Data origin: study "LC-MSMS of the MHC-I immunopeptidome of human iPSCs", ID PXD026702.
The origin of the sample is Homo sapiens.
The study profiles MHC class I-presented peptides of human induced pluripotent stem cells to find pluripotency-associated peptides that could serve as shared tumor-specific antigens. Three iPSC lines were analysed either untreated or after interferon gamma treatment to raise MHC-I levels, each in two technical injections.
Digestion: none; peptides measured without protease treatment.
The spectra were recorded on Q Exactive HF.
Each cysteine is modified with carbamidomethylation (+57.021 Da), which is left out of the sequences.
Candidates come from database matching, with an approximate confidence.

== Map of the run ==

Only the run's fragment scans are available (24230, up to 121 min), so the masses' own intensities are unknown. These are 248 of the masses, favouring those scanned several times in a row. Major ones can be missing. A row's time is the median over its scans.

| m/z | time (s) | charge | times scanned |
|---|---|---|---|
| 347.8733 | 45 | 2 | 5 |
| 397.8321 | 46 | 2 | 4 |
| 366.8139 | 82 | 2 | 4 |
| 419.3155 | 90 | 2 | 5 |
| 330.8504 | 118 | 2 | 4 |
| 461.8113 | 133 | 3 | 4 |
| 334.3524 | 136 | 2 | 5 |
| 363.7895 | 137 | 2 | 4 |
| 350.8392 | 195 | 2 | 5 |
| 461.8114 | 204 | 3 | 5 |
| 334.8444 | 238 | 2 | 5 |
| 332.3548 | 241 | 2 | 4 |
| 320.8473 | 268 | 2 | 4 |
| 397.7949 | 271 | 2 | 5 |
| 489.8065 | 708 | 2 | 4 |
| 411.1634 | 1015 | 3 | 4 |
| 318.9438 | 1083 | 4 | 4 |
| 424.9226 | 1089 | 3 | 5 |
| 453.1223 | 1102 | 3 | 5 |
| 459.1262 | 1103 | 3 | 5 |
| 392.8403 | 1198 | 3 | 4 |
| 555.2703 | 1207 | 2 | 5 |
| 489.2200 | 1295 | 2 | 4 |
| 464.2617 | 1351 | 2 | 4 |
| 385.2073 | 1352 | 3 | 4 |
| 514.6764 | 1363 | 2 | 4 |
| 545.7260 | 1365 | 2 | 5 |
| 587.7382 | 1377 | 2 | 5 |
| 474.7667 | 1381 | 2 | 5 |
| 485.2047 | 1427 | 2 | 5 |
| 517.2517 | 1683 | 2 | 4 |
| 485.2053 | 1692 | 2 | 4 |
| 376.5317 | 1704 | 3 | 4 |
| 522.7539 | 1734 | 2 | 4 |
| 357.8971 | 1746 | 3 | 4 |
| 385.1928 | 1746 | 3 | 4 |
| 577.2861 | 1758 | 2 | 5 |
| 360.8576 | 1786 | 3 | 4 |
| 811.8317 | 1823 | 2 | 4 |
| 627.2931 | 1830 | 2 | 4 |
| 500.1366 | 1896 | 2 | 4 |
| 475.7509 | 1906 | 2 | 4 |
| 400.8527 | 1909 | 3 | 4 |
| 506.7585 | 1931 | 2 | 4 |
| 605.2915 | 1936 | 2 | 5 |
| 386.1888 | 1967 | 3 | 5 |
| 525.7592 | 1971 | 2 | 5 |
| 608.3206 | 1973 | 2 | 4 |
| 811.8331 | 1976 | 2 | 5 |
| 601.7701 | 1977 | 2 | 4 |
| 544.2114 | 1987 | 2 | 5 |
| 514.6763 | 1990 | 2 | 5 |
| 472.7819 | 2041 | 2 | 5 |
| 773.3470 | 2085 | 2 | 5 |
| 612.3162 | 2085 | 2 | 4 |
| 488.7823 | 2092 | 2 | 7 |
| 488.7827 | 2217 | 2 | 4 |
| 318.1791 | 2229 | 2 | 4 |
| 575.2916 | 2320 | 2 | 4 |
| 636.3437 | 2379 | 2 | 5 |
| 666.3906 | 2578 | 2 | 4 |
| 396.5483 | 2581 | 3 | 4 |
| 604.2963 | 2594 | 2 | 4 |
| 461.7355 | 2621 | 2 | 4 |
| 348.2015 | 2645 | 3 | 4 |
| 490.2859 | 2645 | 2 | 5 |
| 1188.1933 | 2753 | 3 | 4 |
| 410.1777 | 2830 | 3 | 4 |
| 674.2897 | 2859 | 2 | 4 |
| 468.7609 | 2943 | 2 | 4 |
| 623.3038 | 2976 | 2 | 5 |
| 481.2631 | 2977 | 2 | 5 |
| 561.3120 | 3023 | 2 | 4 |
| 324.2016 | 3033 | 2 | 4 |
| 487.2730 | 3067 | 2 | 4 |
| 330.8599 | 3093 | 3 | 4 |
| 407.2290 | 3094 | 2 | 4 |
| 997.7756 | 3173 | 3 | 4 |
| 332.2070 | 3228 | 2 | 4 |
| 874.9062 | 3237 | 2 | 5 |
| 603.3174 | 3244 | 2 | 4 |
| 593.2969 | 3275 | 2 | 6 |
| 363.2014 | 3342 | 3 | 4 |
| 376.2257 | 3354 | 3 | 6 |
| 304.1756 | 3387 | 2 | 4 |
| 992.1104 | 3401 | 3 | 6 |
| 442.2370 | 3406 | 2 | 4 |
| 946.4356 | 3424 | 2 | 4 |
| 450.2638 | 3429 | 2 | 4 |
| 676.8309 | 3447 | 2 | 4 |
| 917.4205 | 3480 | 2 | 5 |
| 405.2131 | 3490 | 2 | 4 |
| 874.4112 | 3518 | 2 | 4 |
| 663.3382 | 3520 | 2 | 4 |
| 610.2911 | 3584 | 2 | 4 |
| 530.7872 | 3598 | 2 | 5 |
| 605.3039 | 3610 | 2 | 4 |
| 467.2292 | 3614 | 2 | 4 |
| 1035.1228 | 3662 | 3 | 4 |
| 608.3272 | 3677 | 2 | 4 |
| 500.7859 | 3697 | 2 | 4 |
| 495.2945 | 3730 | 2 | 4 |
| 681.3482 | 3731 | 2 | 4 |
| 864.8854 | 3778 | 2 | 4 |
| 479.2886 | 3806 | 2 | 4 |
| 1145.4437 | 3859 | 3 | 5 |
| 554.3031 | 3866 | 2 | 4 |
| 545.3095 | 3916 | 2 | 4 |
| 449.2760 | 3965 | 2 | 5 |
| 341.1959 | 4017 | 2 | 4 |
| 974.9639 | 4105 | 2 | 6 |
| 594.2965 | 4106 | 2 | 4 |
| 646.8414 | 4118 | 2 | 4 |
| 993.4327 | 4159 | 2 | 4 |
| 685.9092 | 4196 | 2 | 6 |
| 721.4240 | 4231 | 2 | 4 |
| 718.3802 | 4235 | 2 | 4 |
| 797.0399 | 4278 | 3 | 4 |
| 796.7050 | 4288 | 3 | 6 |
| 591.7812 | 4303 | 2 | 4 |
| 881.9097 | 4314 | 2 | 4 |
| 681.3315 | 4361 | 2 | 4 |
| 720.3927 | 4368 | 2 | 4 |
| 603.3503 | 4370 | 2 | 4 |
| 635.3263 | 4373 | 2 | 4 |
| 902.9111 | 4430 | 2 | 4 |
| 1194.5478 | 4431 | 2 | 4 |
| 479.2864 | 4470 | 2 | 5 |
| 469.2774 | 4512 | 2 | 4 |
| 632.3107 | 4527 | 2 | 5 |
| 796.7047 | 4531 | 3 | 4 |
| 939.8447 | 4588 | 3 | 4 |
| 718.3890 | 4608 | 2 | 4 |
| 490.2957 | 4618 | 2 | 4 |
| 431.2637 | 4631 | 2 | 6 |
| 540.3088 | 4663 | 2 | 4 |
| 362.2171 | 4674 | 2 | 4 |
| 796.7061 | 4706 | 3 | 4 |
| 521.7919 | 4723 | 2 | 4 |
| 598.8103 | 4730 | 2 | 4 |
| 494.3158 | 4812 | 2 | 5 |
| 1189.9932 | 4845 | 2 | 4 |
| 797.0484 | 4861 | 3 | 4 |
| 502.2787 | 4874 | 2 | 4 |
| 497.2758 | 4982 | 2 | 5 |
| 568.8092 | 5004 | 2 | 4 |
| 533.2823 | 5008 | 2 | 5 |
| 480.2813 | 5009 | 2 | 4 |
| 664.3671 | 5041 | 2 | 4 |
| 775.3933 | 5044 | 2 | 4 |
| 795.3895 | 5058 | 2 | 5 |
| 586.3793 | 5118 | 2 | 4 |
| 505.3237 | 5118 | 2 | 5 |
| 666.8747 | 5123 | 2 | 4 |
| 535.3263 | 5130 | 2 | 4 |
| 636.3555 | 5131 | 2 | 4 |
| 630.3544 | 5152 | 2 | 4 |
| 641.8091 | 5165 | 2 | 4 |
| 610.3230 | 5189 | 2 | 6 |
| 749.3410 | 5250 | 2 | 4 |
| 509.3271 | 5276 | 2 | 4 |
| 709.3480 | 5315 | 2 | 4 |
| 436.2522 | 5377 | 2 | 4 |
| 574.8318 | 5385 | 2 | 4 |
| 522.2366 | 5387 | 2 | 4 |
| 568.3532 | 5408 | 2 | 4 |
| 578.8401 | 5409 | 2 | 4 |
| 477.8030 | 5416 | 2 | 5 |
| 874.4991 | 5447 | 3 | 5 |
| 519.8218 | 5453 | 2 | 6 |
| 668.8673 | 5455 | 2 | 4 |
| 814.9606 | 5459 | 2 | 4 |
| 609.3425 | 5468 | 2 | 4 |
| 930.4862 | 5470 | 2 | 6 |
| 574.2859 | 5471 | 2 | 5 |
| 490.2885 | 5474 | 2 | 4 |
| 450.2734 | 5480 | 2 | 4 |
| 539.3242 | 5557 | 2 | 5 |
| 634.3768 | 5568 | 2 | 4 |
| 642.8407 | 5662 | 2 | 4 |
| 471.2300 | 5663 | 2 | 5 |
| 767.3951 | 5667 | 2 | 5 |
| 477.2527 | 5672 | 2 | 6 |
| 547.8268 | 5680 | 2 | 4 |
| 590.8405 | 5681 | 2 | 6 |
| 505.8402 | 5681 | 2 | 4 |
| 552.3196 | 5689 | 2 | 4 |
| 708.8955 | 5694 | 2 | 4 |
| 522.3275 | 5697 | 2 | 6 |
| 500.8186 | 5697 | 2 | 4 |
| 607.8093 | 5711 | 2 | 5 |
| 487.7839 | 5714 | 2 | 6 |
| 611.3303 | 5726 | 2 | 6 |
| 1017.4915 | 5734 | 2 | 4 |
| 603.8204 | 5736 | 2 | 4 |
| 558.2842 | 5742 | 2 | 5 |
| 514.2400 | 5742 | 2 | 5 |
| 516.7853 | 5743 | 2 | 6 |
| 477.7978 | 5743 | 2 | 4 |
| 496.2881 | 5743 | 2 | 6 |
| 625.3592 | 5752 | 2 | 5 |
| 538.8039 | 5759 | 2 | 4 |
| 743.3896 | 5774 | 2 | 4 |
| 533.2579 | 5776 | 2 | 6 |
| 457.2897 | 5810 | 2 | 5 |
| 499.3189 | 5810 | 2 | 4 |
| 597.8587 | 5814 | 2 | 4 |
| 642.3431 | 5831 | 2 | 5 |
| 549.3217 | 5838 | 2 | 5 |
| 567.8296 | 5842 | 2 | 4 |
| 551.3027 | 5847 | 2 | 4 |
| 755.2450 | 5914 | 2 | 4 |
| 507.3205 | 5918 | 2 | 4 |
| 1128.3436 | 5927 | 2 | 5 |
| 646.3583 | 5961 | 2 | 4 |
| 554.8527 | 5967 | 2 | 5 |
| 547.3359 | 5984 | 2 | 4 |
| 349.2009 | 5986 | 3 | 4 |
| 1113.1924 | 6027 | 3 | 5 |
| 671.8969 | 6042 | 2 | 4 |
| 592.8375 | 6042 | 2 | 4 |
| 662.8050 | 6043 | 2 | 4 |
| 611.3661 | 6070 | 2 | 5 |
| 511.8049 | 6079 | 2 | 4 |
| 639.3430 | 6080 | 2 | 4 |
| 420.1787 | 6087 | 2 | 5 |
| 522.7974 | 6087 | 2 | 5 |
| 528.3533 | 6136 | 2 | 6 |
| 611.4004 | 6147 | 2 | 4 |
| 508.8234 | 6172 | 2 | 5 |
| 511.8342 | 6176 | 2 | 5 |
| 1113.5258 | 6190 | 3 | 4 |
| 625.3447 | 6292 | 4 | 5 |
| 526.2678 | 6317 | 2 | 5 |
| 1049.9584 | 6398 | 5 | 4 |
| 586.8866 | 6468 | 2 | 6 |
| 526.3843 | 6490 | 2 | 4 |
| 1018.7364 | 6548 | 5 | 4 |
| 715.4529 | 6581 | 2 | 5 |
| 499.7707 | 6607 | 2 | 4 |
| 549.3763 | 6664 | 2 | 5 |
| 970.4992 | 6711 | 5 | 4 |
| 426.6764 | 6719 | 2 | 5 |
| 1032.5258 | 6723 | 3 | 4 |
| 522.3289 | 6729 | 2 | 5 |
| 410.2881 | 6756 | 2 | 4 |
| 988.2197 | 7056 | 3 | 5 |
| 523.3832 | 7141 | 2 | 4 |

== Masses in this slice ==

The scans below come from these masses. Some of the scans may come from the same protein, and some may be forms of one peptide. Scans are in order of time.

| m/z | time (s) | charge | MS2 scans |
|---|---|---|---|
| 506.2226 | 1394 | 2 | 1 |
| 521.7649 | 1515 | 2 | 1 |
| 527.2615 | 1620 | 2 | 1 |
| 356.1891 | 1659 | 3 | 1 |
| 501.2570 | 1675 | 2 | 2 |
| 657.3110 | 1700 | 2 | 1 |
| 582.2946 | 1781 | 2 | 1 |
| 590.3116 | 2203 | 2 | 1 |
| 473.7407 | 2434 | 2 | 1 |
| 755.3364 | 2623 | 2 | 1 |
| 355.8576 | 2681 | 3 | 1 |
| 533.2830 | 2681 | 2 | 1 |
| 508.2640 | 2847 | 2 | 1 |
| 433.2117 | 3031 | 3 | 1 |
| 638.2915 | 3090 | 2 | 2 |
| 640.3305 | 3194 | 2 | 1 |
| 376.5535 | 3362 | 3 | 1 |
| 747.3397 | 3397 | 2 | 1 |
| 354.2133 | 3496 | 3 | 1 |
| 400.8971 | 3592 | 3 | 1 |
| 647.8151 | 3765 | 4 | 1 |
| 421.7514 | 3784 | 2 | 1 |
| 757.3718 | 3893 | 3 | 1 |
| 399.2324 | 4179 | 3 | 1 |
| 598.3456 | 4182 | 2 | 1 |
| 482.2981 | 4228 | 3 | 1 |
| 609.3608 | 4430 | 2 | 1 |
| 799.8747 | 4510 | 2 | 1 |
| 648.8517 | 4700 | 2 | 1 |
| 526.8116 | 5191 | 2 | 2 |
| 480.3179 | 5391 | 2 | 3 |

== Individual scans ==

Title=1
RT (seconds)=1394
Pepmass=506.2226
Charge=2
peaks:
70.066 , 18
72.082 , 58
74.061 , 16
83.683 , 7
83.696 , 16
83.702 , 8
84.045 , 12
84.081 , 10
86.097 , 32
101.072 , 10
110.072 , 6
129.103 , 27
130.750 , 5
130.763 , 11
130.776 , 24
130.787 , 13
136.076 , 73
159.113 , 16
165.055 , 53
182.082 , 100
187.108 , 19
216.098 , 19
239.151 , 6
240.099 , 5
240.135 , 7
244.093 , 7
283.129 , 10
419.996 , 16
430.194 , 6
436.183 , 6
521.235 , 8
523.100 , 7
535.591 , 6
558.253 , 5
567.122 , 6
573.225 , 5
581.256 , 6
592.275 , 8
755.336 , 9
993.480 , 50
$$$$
Peptide candidates: {"VSDQQNGTY": "confident"}
Ion assignments: 182.082 is y1, 283.129 is y2, 187.108 is b2, 430.194 is b4, 558.253 is b5, 436.183 is y4-H2O, 159.113 is a2, 216.098 is int(DQ-CO), 244.093 is int(DQ), 72.082 is immonium V, 74.061 is immonium T, 84.045 is immonium Q-NH3, 101.072 is immonium Q, 136.076 is immonium Y

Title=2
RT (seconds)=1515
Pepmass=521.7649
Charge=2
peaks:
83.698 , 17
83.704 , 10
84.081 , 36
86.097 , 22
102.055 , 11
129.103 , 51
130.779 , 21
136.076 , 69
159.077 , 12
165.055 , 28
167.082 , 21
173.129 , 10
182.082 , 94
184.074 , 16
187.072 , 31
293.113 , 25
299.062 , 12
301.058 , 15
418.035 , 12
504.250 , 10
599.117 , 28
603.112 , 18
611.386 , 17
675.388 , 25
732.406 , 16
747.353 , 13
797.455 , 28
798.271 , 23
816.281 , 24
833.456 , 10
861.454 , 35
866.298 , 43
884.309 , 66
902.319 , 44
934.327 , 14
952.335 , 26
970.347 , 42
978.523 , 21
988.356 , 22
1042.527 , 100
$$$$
Peptide candidates: {"KKAM[+15.9949]TVGEY": "fairly confident"}
Ion assignments: 182.082 is y1, 675.388 is b6, 732.406 is b7, 861.454 is b8, 293.113 is y2-H2O, 611.386 is b6-CH4SO, 797.455 is b8-CH4SO, 833.456 is a8, 1042.527 is p, 84.081 is immonium K-NH3, 102.055 is immonium E, 136.076 is immonium Y

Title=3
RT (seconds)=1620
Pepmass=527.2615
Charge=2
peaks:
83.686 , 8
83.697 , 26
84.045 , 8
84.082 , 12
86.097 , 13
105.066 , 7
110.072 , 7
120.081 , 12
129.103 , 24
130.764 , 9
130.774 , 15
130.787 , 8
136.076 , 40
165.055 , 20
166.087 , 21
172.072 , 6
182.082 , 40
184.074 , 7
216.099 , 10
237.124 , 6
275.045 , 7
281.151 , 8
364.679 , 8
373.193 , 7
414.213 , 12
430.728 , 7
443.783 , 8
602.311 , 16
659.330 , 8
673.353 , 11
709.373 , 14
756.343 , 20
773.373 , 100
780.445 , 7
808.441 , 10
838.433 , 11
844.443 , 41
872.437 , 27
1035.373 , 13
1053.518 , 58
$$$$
Peptide candidates: {"VM[+15.9949]RAQGNVY": "confident"}
Ion assignments: 182.082 is y1, 281.151 is y2, 602.311 is b5, 659.330 is b6, 773.373 is b7, 872.437 is b8, 709.373 is b7-CH4SO, 756.343 is b7-NH3, 808.441 is b8-CH4SO, 844.443 is a8, 1053.518 is p, 84.045 is immonium Q-NH3, 136.076 is immonium Y

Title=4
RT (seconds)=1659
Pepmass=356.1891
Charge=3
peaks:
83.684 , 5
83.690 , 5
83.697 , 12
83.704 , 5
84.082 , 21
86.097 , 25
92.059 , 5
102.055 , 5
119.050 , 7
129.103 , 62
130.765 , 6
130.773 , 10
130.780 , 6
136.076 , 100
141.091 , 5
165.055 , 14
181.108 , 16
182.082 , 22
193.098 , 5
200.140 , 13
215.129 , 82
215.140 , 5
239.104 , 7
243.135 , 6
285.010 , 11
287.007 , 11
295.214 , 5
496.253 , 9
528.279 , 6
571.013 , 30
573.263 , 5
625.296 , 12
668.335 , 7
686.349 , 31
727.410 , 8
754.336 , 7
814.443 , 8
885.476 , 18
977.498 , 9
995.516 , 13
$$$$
Peptide candidates: {"AKLEERTGY": "confident"}
Ion assignments: 182.082 is y1, 239.104 is y2, 496.253 is y4, 625.296 is y5, 754.336 is y6, 995.516 is y8, 200.140 is b2, 727.410 is b6, 885.476 is b8, 977.498 is y8-H2O, 92.059 is b2-NH3²⁺, 295.214 is b3-H2O, 528.279 is int(LEER), 84.082 is immonium K-NH3, 86.097 is immonium L/I, 102.055 is immonium E, 136.076 is immonium Y

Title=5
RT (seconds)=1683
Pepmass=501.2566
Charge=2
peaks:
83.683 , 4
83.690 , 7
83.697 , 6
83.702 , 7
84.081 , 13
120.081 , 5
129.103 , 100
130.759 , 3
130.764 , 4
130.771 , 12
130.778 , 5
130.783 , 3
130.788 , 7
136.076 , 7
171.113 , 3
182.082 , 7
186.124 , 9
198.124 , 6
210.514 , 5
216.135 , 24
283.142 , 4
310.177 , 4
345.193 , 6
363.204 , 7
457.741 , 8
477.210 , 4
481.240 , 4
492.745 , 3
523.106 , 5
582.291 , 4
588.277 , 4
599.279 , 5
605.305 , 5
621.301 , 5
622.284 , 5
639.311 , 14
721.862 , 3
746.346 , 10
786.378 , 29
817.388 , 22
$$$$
Peptide candidates: {"SKFGTGNKY": "confident"}
Ion assignments: 182.082 is y1, 310.177 is y2, 481.240 is y4, 582.291 is y5, 639.311 is y6, 786.378 is y7, 457.741 is y8²⁺, 216.135 is b2, 363.204 is b3, 621.301 is y6-H2O, 622.284 is y6-NH3, 198.124 is b2-H2O, 345.193 is b3-H2O, 492.745 is p-NH3²⁺, 84.081 is immonium K-NH3, 120.081 is immonium F, 136.076 is immonium Y

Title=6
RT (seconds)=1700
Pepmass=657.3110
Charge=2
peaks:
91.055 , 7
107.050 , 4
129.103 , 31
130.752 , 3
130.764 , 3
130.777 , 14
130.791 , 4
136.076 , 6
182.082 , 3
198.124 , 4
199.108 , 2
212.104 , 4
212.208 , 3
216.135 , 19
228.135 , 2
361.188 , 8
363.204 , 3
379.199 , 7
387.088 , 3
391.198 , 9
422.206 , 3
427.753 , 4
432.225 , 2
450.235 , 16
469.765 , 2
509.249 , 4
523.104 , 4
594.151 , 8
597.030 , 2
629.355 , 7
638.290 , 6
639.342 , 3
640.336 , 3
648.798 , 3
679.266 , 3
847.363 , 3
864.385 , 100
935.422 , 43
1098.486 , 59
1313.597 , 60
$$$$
Peptide candidates: {"SKYAPEEGNRY": "confident"}
Ion assignments: 182.082 is y1, 509.249 is y4, 638.290 is y5, 864.385 is y7, 935.422 is y8, 1098.486 is y9, 216.135 is b2, 379.199 is b3, 450.235 is b4, 847.363 is y7-NH3, 198.124 is b2-H2O, 199.108 is b2-NH3, 361.188 is b3-H2O, 432.225 is b4-H2O, 648.798 is p-NH3²⁺, 363.204 is int(KYA), 136.076 is immonium Y

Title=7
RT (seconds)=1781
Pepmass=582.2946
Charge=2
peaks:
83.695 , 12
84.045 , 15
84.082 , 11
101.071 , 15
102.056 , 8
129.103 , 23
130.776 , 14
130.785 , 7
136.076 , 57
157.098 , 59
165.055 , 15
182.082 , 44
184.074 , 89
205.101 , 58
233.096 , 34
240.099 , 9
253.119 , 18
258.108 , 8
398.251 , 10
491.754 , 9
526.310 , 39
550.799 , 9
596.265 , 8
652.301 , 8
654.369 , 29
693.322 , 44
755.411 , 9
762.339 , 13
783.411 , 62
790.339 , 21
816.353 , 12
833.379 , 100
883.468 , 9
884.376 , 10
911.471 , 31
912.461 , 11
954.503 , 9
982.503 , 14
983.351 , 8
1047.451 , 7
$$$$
Peptide candidates: {"RQLQQEQAY": "confident"}
Ion assignments: 182.082 is y1, 253.119 is y2, 398.251 is b3, 526.310 is b4, 654.369 is b5, 783.411 is b6, 911.471 is b7, 982.503 is b8, 491.754 is b8²⁺, 755.411 is a6, 84.045 is immonium E-H2O, 101.071 is immonium Q, 102.056 is immonium E, 136.076 is immonium Y

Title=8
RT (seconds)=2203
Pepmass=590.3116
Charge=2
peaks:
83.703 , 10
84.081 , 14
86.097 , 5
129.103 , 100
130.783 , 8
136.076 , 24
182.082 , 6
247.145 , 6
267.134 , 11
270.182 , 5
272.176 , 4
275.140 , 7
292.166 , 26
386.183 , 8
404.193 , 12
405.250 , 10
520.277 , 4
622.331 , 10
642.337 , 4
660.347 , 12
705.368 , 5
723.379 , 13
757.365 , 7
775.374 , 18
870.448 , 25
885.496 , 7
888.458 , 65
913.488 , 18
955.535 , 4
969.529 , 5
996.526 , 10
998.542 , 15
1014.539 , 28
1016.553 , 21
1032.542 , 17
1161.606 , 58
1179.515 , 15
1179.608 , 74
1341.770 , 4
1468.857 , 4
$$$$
Peptide candidates: {"YKLDKQHTF": "confident"}
Ion assignments: 267.134 is y2, 404.193 is y3, 660.347 is y5, 775.374 is y6, 888.458 is y7, 1016.553 is y8, 292.166 is b2, 405.250 is b3, 520.277 is b4, 913.488 is b7, 1014.539 is b8, 386.183 is y3-H2O, 642.337 is y5-H2O, 757.365 is y6-H2O, 870.448 is y7-H2O, 998.542 is y8-H2O, 275.140 is b2-NH3, 996.526 is b8-H2O, 885.496 is a7, 84.081 is immonium K-NH3, 86.097 is immonium L/I, 136.076 is immonium Y

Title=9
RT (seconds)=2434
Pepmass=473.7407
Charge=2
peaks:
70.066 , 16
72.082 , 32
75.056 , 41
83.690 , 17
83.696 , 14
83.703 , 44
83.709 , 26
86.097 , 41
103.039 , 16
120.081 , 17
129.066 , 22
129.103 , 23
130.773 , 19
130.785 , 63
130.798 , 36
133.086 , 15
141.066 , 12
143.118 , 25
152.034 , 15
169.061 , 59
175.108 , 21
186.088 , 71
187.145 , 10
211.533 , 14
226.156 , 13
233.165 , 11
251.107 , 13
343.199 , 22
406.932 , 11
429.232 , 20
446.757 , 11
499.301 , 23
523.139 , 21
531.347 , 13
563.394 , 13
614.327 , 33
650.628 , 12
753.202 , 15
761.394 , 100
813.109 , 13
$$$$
Peptide candidates: {"GQFDRPAGV": "confident"}
Ion assignments: 175.108 is y2, 343.199 is y4, 499.301 is y5, 614.327 is y6, 761.394 is y7, 186.088 is b2, 169.061 is b2-NH3, 70.066 is immonium P, 72.082 is immonium V, 120.081 is immonium F

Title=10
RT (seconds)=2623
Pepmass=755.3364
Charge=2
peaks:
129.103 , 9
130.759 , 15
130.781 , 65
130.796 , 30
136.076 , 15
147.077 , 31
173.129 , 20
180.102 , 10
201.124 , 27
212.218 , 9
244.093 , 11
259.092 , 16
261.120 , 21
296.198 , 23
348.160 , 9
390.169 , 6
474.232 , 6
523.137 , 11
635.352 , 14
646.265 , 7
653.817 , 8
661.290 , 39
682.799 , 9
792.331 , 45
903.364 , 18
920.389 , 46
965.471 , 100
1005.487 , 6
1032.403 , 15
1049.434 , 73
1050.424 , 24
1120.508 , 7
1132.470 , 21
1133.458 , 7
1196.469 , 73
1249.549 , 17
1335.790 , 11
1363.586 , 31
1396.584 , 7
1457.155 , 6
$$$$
Peptide candidates: {"ISIM[+15.9949]EQMRDENQ": "confident"}
Ion assignments: 147.077 is y1, 261.120 is y2, 661.290 is y5, 792.331 is y6, 920.389 is y7, 1049.434 is y8, 1196.469 is y9, 1396.584 is y11, 201.124 is b2, 1005.487 is b8, 1120.508 is b9, 1249.549 is b10, 244.093 is y2-NH3, 903.364 is y7-NH3, 1032.403 is y8-NH3, 1132.470 is y9-CH4SO, 296.198 is b3-H2O, 173.129 is a2, 348.160 is int(SIM[+15.9949]), 390.169 is int(IM[+15.9949]E)

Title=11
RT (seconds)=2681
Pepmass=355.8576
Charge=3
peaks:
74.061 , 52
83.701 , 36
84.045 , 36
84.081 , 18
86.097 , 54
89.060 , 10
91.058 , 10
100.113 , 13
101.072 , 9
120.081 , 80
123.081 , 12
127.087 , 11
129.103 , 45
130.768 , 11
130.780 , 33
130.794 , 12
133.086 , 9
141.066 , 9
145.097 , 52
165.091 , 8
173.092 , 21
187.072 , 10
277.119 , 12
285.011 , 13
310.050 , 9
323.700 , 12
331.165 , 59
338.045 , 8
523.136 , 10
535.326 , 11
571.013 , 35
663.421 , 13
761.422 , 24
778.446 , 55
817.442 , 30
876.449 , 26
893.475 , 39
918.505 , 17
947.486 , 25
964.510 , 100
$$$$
Peptide candidates: {"TADDKKLQF": "confident"}
Ion assignments: 535.326 is y4, 663.421 is y5, 778.446 is y6, 893.475 is y7, 964.510 is y8, 173.092 is b2, 277.119 is y2-NH3, 323.700 is y5-NH3²⁺, 761.422 is y6-NH3, 876.449 is y7-NH3, 947.486 is y8-NH3, 74.061 is a1, 145.097 is a2, 187.072 is int(AD), 84.045 is immonium Q-NH3, 84.081 is immonium K-NH3, 86.097 is immonium L/I, 101.072 is immonium Q, 120.081 is immonium F

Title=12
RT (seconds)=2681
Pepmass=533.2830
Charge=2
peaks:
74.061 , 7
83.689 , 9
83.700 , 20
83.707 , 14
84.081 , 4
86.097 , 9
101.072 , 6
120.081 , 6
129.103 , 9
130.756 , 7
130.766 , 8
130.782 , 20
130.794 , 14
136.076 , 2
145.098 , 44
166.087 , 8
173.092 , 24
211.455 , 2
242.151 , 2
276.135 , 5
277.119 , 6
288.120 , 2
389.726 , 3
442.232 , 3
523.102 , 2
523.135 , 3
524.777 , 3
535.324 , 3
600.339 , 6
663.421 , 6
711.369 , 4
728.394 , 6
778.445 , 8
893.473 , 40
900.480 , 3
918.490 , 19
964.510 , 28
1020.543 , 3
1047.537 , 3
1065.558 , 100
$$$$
The same neutral mass as scan 11, at another charge and at about the same time. Recurring here: that scan's b2, y4, y5, y6, y7 and y8.
Peptide candidates: {"TADDKKLQF": "confident"}
Ion assignments: 166.087 is y1, 535.324 is y4, 663.421 is y5, 778.445 is y6, 389.726 is y6²⁺, 893.473 is y7, 964.510 is y8, 173.092 is b2, 288.120 is b3, 900.480 is b8, 276.135 is y2-H2O, 277.119 is y2-NH3, 442.232 is b8-NH3²⁺, 74.061 is a1, 145.098 is a2, 1065.558 is p, 242.151 is int(LQ), 84.081 is immonium K-NH3, 86.097 is immonium L/I, 101.072 is immonium Q, 120.081 is immonium F

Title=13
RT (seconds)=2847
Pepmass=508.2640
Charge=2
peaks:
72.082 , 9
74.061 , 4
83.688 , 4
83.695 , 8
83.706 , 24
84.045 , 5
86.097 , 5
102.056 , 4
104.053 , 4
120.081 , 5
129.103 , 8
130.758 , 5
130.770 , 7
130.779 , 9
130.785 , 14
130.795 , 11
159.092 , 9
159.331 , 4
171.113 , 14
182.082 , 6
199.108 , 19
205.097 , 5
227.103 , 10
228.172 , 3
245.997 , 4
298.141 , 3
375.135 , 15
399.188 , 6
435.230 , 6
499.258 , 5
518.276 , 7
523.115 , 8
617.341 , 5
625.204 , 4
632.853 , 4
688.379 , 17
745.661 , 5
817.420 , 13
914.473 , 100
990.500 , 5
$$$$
Peptide candidates: {"TPEAVKANW": "confident"}
Ion assignments: 205.097 is y1, 518.276 is y4, 617.341 is y5, 688.379 is y6, 817.420 is y7, 914.473 is y8, 199.108 is b2, 399.188 is b4, 74.061 is a1, 171.113 is a2, 499.258 is p-H2O²⁺, 227.103 is int(PE), 228.172 is int(VK), 298.141 is int(PEA), 72.082 is immonium V, 84.045 is immonium E-H2O, 102.056 is immonium E, 159.092 is immonium W

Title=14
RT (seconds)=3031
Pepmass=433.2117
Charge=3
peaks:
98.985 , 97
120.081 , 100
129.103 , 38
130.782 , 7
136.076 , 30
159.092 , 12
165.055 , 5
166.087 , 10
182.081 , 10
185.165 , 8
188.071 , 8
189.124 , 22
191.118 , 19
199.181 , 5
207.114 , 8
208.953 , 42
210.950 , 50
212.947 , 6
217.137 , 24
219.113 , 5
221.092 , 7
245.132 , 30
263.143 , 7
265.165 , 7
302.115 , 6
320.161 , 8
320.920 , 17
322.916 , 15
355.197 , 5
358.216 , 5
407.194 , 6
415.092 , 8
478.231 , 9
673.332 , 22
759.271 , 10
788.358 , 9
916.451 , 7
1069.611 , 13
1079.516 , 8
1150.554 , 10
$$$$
Peptide candidates: {"FAYKDPEKNW": "confident"}
Ion assignments: 673.332 is y5, 788.358 is y6, 916.451 is y7, 1079.516 is y8, 1150.554 is y9, 219.113 is b2, 302.115 is y2-NH3, 191.118 is a2, 355.197 is int(PEK), 407.194 is int(YKD), 478.231 is int(AYKD), 120.081 is immonium F, 136.076 is immonium Y, 159.092 is immonium W

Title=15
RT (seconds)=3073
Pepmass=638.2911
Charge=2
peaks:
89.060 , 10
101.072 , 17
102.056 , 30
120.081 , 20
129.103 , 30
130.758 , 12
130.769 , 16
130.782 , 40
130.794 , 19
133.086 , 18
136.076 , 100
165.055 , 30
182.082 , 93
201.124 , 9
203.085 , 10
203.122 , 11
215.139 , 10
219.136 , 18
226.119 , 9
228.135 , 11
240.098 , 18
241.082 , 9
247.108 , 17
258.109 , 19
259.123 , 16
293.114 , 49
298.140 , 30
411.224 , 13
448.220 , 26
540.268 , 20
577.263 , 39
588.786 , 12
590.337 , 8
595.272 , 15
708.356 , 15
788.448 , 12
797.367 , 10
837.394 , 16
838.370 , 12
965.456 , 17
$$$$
Peptide candidates: {"EPAPAEIEQEY": "confident"}
Ion assignments: 182.082 is y1, 298.140 is b3, 595.272 is b6, 708.356 is b7, 837.394 is b8, 965.456 is b9, 293.114 is y2-H2O, 448.220 is b5-H2O, 577.263 is b6-H2O, 102.056 is a1, 240.098 is int(EQ-H2O), 258.109 is int(EQ), 411.224 is int(PAEI), 540.268 is int(PAEIE), 101.072 is immonium Q, 136.076 is immonium Y

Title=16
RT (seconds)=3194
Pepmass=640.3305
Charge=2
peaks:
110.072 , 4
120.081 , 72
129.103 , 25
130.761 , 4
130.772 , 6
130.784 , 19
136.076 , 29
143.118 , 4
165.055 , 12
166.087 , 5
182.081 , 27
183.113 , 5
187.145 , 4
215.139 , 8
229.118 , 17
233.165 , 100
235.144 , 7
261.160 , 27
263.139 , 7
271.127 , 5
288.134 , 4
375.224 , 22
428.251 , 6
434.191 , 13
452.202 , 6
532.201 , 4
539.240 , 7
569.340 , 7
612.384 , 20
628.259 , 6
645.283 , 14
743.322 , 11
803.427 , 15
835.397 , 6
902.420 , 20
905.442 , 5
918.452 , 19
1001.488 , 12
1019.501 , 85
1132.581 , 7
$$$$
Peptide candidates: {"FLTDSNNIKEV": "confident"}
Ion assignments: 375.224 is y3, 803.427 is y7, 918.452 is y8, 1019.501 is y9, 1132.581 is y10, 261.160 is b2, 905.442 is b8, 229.118 is y2-H2O, 1001.488 is y9-H2O, 233.165 is a2, 187.145 is int(LT-CO), 215.139 is int(LT), 120.081 is immonium F

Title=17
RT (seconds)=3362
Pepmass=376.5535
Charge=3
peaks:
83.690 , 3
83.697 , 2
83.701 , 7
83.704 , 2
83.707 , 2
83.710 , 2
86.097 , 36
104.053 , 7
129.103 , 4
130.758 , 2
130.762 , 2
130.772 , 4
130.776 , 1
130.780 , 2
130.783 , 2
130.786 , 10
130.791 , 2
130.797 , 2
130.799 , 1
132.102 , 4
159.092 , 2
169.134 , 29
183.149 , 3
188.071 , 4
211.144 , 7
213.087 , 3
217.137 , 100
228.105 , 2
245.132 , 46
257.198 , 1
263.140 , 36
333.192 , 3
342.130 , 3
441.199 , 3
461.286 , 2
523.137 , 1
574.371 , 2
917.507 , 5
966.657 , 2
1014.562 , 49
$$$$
Peptide candidates: {"IPDEVIKKW": "confident"}
Ion assignments: 333.192 is y2, 461.286 is y3, 574.371 is y4, 917.507 is y7, 1014.562 is y8, 211.144 is b2, 183.149 is a2, 342.130 is int(PDE), 441.199 is int(PDEV), 86.097 is immonium L/I, 159.092 is immonium W

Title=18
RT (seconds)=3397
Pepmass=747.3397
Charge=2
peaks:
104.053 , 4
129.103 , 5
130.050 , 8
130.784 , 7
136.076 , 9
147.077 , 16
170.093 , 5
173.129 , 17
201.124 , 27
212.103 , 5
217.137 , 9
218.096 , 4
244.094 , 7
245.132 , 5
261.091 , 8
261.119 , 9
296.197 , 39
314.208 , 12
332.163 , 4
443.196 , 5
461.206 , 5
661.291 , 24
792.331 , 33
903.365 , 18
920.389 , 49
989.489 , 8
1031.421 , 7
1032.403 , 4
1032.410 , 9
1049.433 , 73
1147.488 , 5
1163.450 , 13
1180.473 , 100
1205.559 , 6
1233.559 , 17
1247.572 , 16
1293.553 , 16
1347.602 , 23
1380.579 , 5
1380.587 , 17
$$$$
Relative to scan 10, this peptide measures about 15.99 Da lighter. Shared peaks include that scan's b2, y1, y2, y5, y6, y7 and y8. Shifted by that mass: that scan's b8 to 989.489, b10 to 1233.559, y9 to 1180.473, y11 to 1380.587.
Peptide candidates: {"ISIMEQMRDENQ": "confident"}
Ion assignments: 147.077 is y1, 261.119 is y2, 661.291 is y5, 792.331 is y6, 920.389 is y7, 1049.433 is y8, 1180.473 is y9, 1293.553 is y10, 1380.587 is y11, 201.124 is b2, 314.208 is b3, 989.489 is b8, 1233.559 is b10, 1347.602 is b11, 130.050 is y1-NH3, 244.094 is y2-NH3, 903.365 is y7-NH3, 1031.421 is y8-H2O, 1032.403 is y8-NH3, 1163.450 is y9-NH3, 296.197 is b3-H2O, 173.129 is a2, 1205.559 is a10, 217.137 is int(IM-CO), 245.132 is int(IM), 261.091 is int(ME), 332.163 is int(SIM), 461.206 is int(SIME), 104.053 is immonium M

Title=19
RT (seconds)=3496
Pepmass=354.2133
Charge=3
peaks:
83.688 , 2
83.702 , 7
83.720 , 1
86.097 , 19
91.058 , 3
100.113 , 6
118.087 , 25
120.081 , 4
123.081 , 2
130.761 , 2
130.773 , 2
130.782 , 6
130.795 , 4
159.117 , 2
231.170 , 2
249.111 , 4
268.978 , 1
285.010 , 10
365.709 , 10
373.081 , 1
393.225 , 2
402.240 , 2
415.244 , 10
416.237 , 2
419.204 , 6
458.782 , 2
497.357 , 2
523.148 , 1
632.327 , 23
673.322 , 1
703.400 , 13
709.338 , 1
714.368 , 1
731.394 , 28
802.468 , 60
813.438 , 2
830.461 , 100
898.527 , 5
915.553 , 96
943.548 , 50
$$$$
Peptide candidates: {"RFDGRVVLV": "confident"}
Ion assignments: 118.087 is y1, 231.170 is y2, 419.204 is b3, 632.327 is b5, 731.394 is b6, 830.461 is b7, 943.548 is b8, 714.368 is b6-NH3, 813.438 is b7-NH3, 703.400 is a6, 802.468 is a7, 915.553 is a8, 86.097 is immonium L/I, 120.081 is immonium F

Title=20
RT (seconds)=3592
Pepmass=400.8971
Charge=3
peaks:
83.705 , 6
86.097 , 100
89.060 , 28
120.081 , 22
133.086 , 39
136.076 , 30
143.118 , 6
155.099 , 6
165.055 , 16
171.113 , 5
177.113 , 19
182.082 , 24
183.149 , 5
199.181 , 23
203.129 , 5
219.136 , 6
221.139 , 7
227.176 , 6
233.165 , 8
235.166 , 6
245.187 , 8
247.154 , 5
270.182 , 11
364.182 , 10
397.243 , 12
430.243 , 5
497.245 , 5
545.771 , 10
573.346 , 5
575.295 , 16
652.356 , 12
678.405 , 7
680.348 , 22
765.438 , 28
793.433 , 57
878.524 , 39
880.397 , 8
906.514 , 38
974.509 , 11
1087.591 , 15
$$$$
Peptide candidates: {"LLDTHRGLLY": "confident"}
Ion assignments: 182.082 is y1, 430.243 is y7²⁺, 974.509 is y8, 1087.591 is y9, 227.176 is b2, 793.433 is b7, 906.514 is b8, 199.181 is a2, 765.438 is a7, 878.524 is a8, 143.118 is int(GL-CO), 171.113 is int(GL), 86.097 is immonium L/I, 136.076 is immonium Y

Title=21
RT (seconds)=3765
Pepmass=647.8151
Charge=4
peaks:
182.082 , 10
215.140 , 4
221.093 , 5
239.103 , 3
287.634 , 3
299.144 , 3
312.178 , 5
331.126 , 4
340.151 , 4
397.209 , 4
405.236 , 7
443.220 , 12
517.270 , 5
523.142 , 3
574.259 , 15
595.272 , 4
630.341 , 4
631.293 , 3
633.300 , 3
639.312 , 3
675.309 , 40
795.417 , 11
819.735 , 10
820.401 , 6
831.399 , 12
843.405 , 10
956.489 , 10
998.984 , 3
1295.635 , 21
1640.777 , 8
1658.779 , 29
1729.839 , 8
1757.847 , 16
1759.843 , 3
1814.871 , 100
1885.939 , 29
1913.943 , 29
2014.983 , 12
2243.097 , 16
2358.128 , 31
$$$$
Peptide candidates: no reliable match

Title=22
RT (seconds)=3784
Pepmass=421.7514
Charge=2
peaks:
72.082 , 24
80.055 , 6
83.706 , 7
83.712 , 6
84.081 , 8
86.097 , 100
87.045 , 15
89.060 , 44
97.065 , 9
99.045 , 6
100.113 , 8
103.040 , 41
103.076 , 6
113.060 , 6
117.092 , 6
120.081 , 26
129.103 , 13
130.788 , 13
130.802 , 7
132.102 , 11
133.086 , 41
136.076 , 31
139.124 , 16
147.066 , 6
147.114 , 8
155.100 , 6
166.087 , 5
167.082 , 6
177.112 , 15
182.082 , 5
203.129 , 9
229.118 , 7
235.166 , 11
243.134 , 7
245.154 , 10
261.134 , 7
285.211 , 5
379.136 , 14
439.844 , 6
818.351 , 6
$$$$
Peptide candidates: no reliable match

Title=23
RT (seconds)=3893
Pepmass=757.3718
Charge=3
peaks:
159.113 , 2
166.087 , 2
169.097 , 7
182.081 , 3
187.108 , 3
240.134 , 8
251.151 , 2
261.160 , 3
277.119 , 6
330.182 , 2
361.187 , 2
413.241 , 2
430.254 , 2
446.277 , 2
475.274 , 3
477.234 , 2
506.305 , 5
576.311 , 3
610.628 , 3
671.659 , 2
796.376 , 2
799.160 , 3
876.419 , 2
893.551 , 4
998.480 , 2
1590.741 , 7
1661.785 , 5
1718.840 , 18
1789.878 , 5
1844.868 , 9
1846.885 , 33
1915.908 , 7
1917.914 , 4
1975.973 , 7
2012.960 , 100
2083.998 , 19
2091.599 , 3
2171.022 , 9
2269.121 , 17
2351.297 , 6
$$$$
Peptide candidates: {"VSAPAGGKASWGADRSYWKEF": "fairly confident"}
Ion assignments: 166.087 is y1, 1844.868 is y16, 1915.908 is y17, 2012.960 is y18, 671.659 is y18³⁺, 2083.998 is y19, 2171.022 is y20, 187.108 is b2, 1975.973 is b19, 277.119 is y2-H2O, 998.480 is y7-NH3, 169.097 is b2-H2O, 240.134 is b3-H2O, 159.113 is a2

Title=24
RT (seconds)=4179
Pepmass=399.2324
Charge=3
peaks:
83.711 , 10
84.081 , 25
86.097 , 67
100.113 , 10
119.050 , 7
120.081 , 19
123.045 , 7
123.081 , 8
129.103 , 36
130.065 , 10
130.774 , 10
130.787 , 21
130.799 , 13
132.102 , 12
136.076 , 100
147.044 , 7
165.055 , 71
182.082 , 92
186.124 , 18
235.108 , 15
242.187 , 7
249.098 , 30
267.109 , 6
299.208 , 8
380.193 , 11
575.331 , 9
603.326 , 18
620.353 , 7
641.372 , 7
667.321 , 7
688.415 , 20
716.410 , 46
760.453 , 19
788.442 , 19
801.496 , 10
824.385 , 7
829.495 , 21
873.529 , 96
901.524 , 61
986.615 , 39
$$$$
Peptide candidates: {"GKIADRFLLY": "confident"}
Ion assignments: 182.082 is y1, 186.124 is b2, 299.208 is b3, 641.372 is b6, 788.442 is b7, 901.524 is b8, 760.453 is a7, 873.529 is a8, 84.081 is immonium K-NH3, 86.097 is immonium L/I, 120.081 is immonium F, 136.076 is immonium Y

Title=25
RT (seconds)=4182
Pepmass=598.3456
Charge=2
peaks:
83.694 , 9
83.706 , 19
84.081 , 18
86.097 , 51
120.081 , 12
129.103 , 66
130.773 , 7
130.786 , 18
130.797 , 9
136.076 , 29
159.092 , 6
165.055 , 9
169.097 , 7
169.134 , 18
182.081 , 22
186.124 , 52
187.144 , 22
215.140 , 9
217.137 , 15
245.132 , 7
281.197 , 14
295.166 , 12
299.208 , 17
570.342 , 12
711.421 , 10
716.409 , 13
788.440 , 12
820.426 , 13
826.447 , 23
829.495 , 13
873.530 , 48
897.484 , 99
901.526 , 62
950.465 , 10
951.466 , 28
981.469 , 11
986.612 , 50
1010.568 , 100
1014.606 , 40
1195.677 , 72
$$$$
Same neutral mass as scan 24, in a different charge state and at about the same time. Shared peaks include that scan's b2, b3, b7, b8 and y1.
Peptide candidates: {"GKIADRFLLY": "confident"}
Ion assignments: 182.081 is y1, 295.166 is y2, 711.421 is y5, 826.447 is y6, 897.484 is y7, 1010.568 is y8, 186.124 is b2, 299.208 is b3, 788.440 is b7, 901.526 is b8, 1014.606 is b9, 169.097 is b2-NH3, 281.197 is b3-H2O, 873.530 is a8, 986.612 is a9, 1195.677 is p, 84.081 is immonium K-NH3, 86.097 is immonium L/I, 120.081 is immonium F, 136.076 is immonium Y

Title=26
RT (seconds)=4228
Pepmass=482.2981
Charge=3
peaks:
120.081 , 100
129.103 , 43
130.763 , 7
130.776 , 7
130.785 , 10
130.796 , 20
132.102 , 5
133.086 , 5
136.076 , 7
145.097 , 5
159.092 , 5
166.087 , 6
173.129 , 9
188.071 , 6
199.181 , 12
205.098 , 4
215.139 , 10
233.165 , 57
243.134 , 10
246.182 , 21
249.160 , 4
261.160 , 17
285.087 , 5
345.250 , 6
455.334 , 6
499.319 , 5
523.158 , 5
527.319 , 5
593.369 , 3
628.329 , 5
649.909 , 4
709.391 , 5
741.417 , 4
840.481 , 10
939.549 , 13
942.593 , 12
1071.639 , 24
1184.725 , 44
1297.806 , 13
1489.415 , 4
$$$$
Peptide candidates: {"FLIEEQKIVVKV": "confident"}
Ion assignments: 246.182 is y2, 345.250 is y3, 173.129 is y3²⁺, 942.593 is y8, 1071.639 is y9, 1184.725 is y10, 1297.806 is y11, 261.160 is b2, 527.319 is y9-H2O²⁺, 233.165 is a2, 215.139 is int(IE-CO), 243.134 is int(IE), 120.081 is immonium F

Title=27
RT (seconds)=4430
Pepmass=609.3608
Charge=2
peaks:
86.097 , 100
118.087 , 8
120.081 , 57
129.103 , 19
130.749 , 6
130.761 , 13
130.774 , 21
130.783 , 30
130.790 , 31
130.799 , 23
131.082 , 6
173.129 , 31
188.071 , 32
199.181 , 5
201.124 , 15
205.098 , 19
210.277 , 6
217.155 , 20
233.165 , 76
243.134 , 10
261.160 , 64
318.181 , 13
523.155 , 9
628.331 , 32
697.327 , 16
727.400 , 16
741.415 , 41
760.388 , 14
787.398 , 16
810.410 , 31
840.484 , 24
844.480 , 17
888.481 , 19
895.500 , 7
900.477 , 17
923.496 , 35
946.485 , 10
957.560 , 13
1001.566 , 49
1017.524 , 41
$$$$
Relative to scan 26, this peptide measures about 227.17 Da lighter. Shared peaks include scan 26's b2. Shifted by that mass: scan 26's y3 to 118.087 (y1 here), y9 to 844.480 (y7 here), y10 to 957.560 (y8 here).
Peptide candidates: {"FLIEEQKIVV": "confident"}
Ion assignments: 118.087 is y1, 217.155 is y2, 844.480 is y7, 957.560 is y8, 261.160 is b2, 760.388 is b6, 888.481 is b7, 1001.566 is b8, 233.165 is a2, 243.134 is int(IE), 86.097 is immonium L/I, 120.081 is immonium F

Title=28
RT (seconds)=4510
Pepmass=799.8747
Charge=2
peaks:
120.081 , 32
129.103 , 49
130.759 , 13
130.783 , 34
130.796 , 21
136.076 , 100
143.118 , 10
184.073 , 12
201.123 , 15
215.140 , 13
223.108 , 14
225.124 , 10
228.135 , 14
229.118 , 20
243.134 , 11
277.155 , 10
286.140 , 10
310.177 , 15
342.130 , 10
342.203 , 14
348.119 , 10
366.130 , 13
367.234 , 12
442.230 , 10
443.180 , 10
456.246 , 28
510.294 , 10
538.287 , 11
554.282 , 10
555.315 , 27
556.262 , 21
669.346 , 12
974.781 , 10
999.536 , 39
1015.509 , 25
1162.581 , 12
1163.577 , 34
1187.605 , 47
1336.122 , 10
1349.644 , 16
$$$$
Peptide candidates: {"YSDAFLNDSYLKY": "fairly confident"}
Ion assignments: 310.177 is y2, 1015.509 is y8, 1162.581 is y9, 366.130 is b3, 348.119 is b3-H2O, 223.108 is a2, 120.081 is immonium F, 136.076 is immonium Y

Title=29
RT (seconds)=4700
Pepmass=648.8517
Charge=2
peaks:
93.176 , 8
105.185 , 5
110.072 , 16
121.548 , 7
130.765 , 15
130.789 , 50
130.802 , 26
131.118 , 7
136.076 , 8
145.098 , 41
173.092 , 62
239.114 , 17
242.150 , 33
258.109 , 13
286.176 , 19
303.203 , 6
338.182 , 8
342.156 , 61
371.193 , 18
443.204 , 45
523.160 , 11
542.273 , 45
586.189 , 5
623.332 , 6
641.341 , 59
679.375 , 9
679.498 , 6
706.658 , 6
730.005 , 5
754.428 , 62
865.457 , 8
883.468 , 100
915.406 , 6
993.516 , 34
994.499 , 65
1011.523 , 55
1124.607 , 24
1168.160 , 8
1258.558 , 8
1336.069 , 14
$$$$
Peptide candidates: {"TAIQEIVVTHW": "confident"}
Ion assignments: 342.156 is y2, 443.204 is y3, 542.273 is y4, 641.341 is y5, 754.428 is y6, 883.468 is y7, 1011.523 is y8, 1124.607 is y9, 173.092 is b2, 286.176 is b3, 623.332 is y5-H2O, 865.457 is y7-H2O, 993.516 is y8-H2O, 994.499 is y8-NH3, 145.098 is a2, 239.114 is int(TH), 242.150 is int(IQ), 258.109 is int(QE), 338.182 is int(VTH), 371.193 is int(IQE), 110.072 is immonium H

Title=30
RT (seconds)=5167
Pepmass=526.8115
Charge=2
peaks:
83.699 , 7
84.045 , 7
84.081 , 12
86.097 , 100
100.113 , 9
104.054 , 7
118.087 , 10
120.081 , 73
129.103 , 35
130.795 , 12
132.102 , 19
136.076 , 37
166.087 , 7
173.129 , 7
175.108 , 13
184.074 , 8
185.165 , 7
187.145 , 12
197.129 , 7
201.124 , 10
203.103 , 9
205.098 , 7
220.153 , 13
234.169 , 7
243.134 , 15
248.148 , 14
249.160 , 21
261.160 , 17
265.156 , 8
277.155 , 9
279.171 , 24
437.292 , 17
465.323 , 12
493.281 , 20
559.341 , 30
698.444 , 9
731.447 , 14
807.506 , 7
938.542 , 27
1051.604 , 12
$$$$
Peptide candidates: {"KLFTQIFGV": "fairly confident"}
Ion assignments: 118.087 is y1, 175.108 is y2, 731.447 is b6, 84.045 is immonium Q-NH3, 84.081 is immonium K-NH3, 86.097 is immonium L/I, 120.081 is immonium F

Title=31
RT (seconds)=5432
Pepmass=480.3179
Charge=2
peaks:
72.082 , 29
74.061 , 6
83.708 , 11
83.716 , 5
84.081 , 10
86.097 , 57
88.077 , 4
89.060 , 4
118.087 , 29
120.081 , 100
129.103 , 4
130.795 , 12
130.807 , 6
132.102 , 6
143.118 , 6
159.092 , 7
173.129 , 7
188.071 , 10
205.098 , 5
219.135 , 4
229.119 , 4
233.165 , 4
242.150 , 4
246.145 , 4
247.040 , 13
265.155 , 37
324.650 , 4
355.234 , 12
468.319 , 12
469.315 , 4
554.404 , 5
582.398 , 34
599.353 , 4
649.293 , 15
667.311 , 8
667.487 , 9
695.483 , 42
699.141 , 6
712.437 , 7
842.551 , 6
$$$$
Peptide candidates: {"KVLGALLFV": "fairly confident"}
Ion assignments: 118.087 is y1, 265.155 is y2, 469.315 is b5, 582.398 is b6, 695.483 is b7, 842.551 is b8, 554.404 is a6, 667.487 is a7, 242.150 is int(LGA), 355.234 is int(LGAL), 72.082 is immonium V, 84.081 is immonium K-NH3, 86.097 is immonium L/I, 120.081 is immonium F

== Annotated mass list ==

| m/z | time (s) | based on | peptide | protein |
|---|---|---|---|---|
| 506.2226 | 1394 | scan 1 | VSDQQNGTY | TRIM71 |
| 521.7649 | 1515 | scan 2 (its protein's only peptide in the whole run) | KKAM[+15.9949]TVGEY | KDM4B (or a close relative) (rests on one peptide) |
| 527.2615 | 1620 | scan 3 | VM[+15.9949]RAQGNVY | LMO4 |
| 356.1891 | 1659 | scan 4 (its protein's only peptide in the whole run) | AKLEERTGY | ZRANB2 (rests on one peptide) |
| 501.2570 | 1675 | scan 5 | SKFGTGNKY | IDE |
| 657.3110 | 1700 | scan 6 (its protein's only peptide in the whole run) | SKYAPEEGNRY | UHRF2 (rests on one peptide) |
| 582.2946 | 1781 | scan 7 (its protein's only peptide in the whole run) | RQLQQEQAY | MAP4K4 (rests on one peptide) |
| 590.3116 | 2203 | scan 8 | YKLDKQHTF | EIF3B |
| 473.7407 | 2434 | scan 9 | GQFDRPAGV | TRIM71 |
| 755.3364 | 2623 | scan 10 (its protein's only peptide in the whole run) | ISIM[+15.9949]EQMRDENQ | IP6K1 (rests on one peptide) |
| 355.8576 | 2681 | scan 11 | TADDKKLQF | BTF3 |
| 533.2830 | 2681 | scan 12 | TADDKKLQF | BTF3 |
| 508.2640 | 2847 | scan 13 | TPEAVKANW | HSD17B4 |
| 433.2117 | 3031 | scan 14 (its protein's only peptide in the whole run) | FAYKDPEKNW | SMC2 (rests on one peptide) |
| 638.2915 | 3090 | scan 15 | EPAPAEIEQEY | JARID2 |
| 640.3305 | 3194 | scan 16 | FLTDSNNIKEV | KARS1 |
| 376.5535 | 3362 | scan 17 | IPDEVIKKW | IDE |
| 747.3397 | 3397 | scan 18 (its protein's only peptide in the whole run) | ISIMEQMRDENQ | IP6K1 (rests on one peptide) |
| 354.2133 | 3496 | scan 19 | RFDGRVVLV | HSD17B4 |
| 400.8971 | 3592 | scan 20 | LLDTHRGLLY | SEMA4B |
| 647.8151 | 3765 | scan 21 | not assigned | - |
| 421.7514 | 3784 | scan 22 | not assigned | - |
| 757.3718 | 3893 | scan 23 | VSAPAGGKASWGADRSYWKEF | SEMA4B |
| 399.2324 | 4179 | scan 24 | GKIADRFLLY | LMO4 |
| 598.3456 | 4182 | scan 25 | GKIADRFLLY | LMO4 |
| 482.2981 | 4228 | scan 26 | FLIEEQKIVVKV | RPL34 |
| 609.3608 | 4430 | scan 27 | FLIEEQKIVV | RPL34 |
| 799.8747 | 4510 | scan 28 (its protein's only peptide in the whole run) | YSDAFLNDSYLKY | STAG1 (or a close relative) (rests on one peptide) |
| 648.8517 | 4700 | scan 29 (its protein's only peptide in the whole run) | TAIQEIVVTHW | LACTB2 (rests on one peptide) |
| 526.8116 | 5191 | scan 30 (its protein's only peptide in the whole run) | KLFTQIFGV | POLM (rests on one peptide) |
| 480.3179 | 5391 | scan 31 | KVLGALLFV | TRAPPC5 |

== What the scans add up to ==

- Scans 1 and 9: 2 peptides of E3 ubiquitin-protein ligase TRIM71 (TRIM71, Q2Q1W2). These scans cover residues 540-548 and 651-659 of its 868 residues.
- Scans 3, 24 and 25: 2 peptides of LIM domain transcription factor LMO4 (LMO4, P61968). These scans cover residues 28-37 and 100-108 of its 165 residues.
- Scans 5 and 17: 2 peptides of Insulin-degrading enzyme (IDE, P14735). These scans cover residues 216-224 and 505-513 of its 1019 residues.
- Scans 13 and 19: 2 peptides of Peroxisomal multifunctional enzyme type 2 (HSD17B4, P51659). These scans cover residues 6-14 and 265-273 of its 736 residues.
- Scans 20 and 23: 2 peptides of Semaphorin-4B (SEMA4B, Q9NPR2). These scans cover residues 502-511 and 698-718 of its 837 residues.
- Scans 26 and 27: 2 peptides of Large ribosomal subunit protein eL34 (RPL34, P49207). These scans cover residues 95-106 of its 117 residues.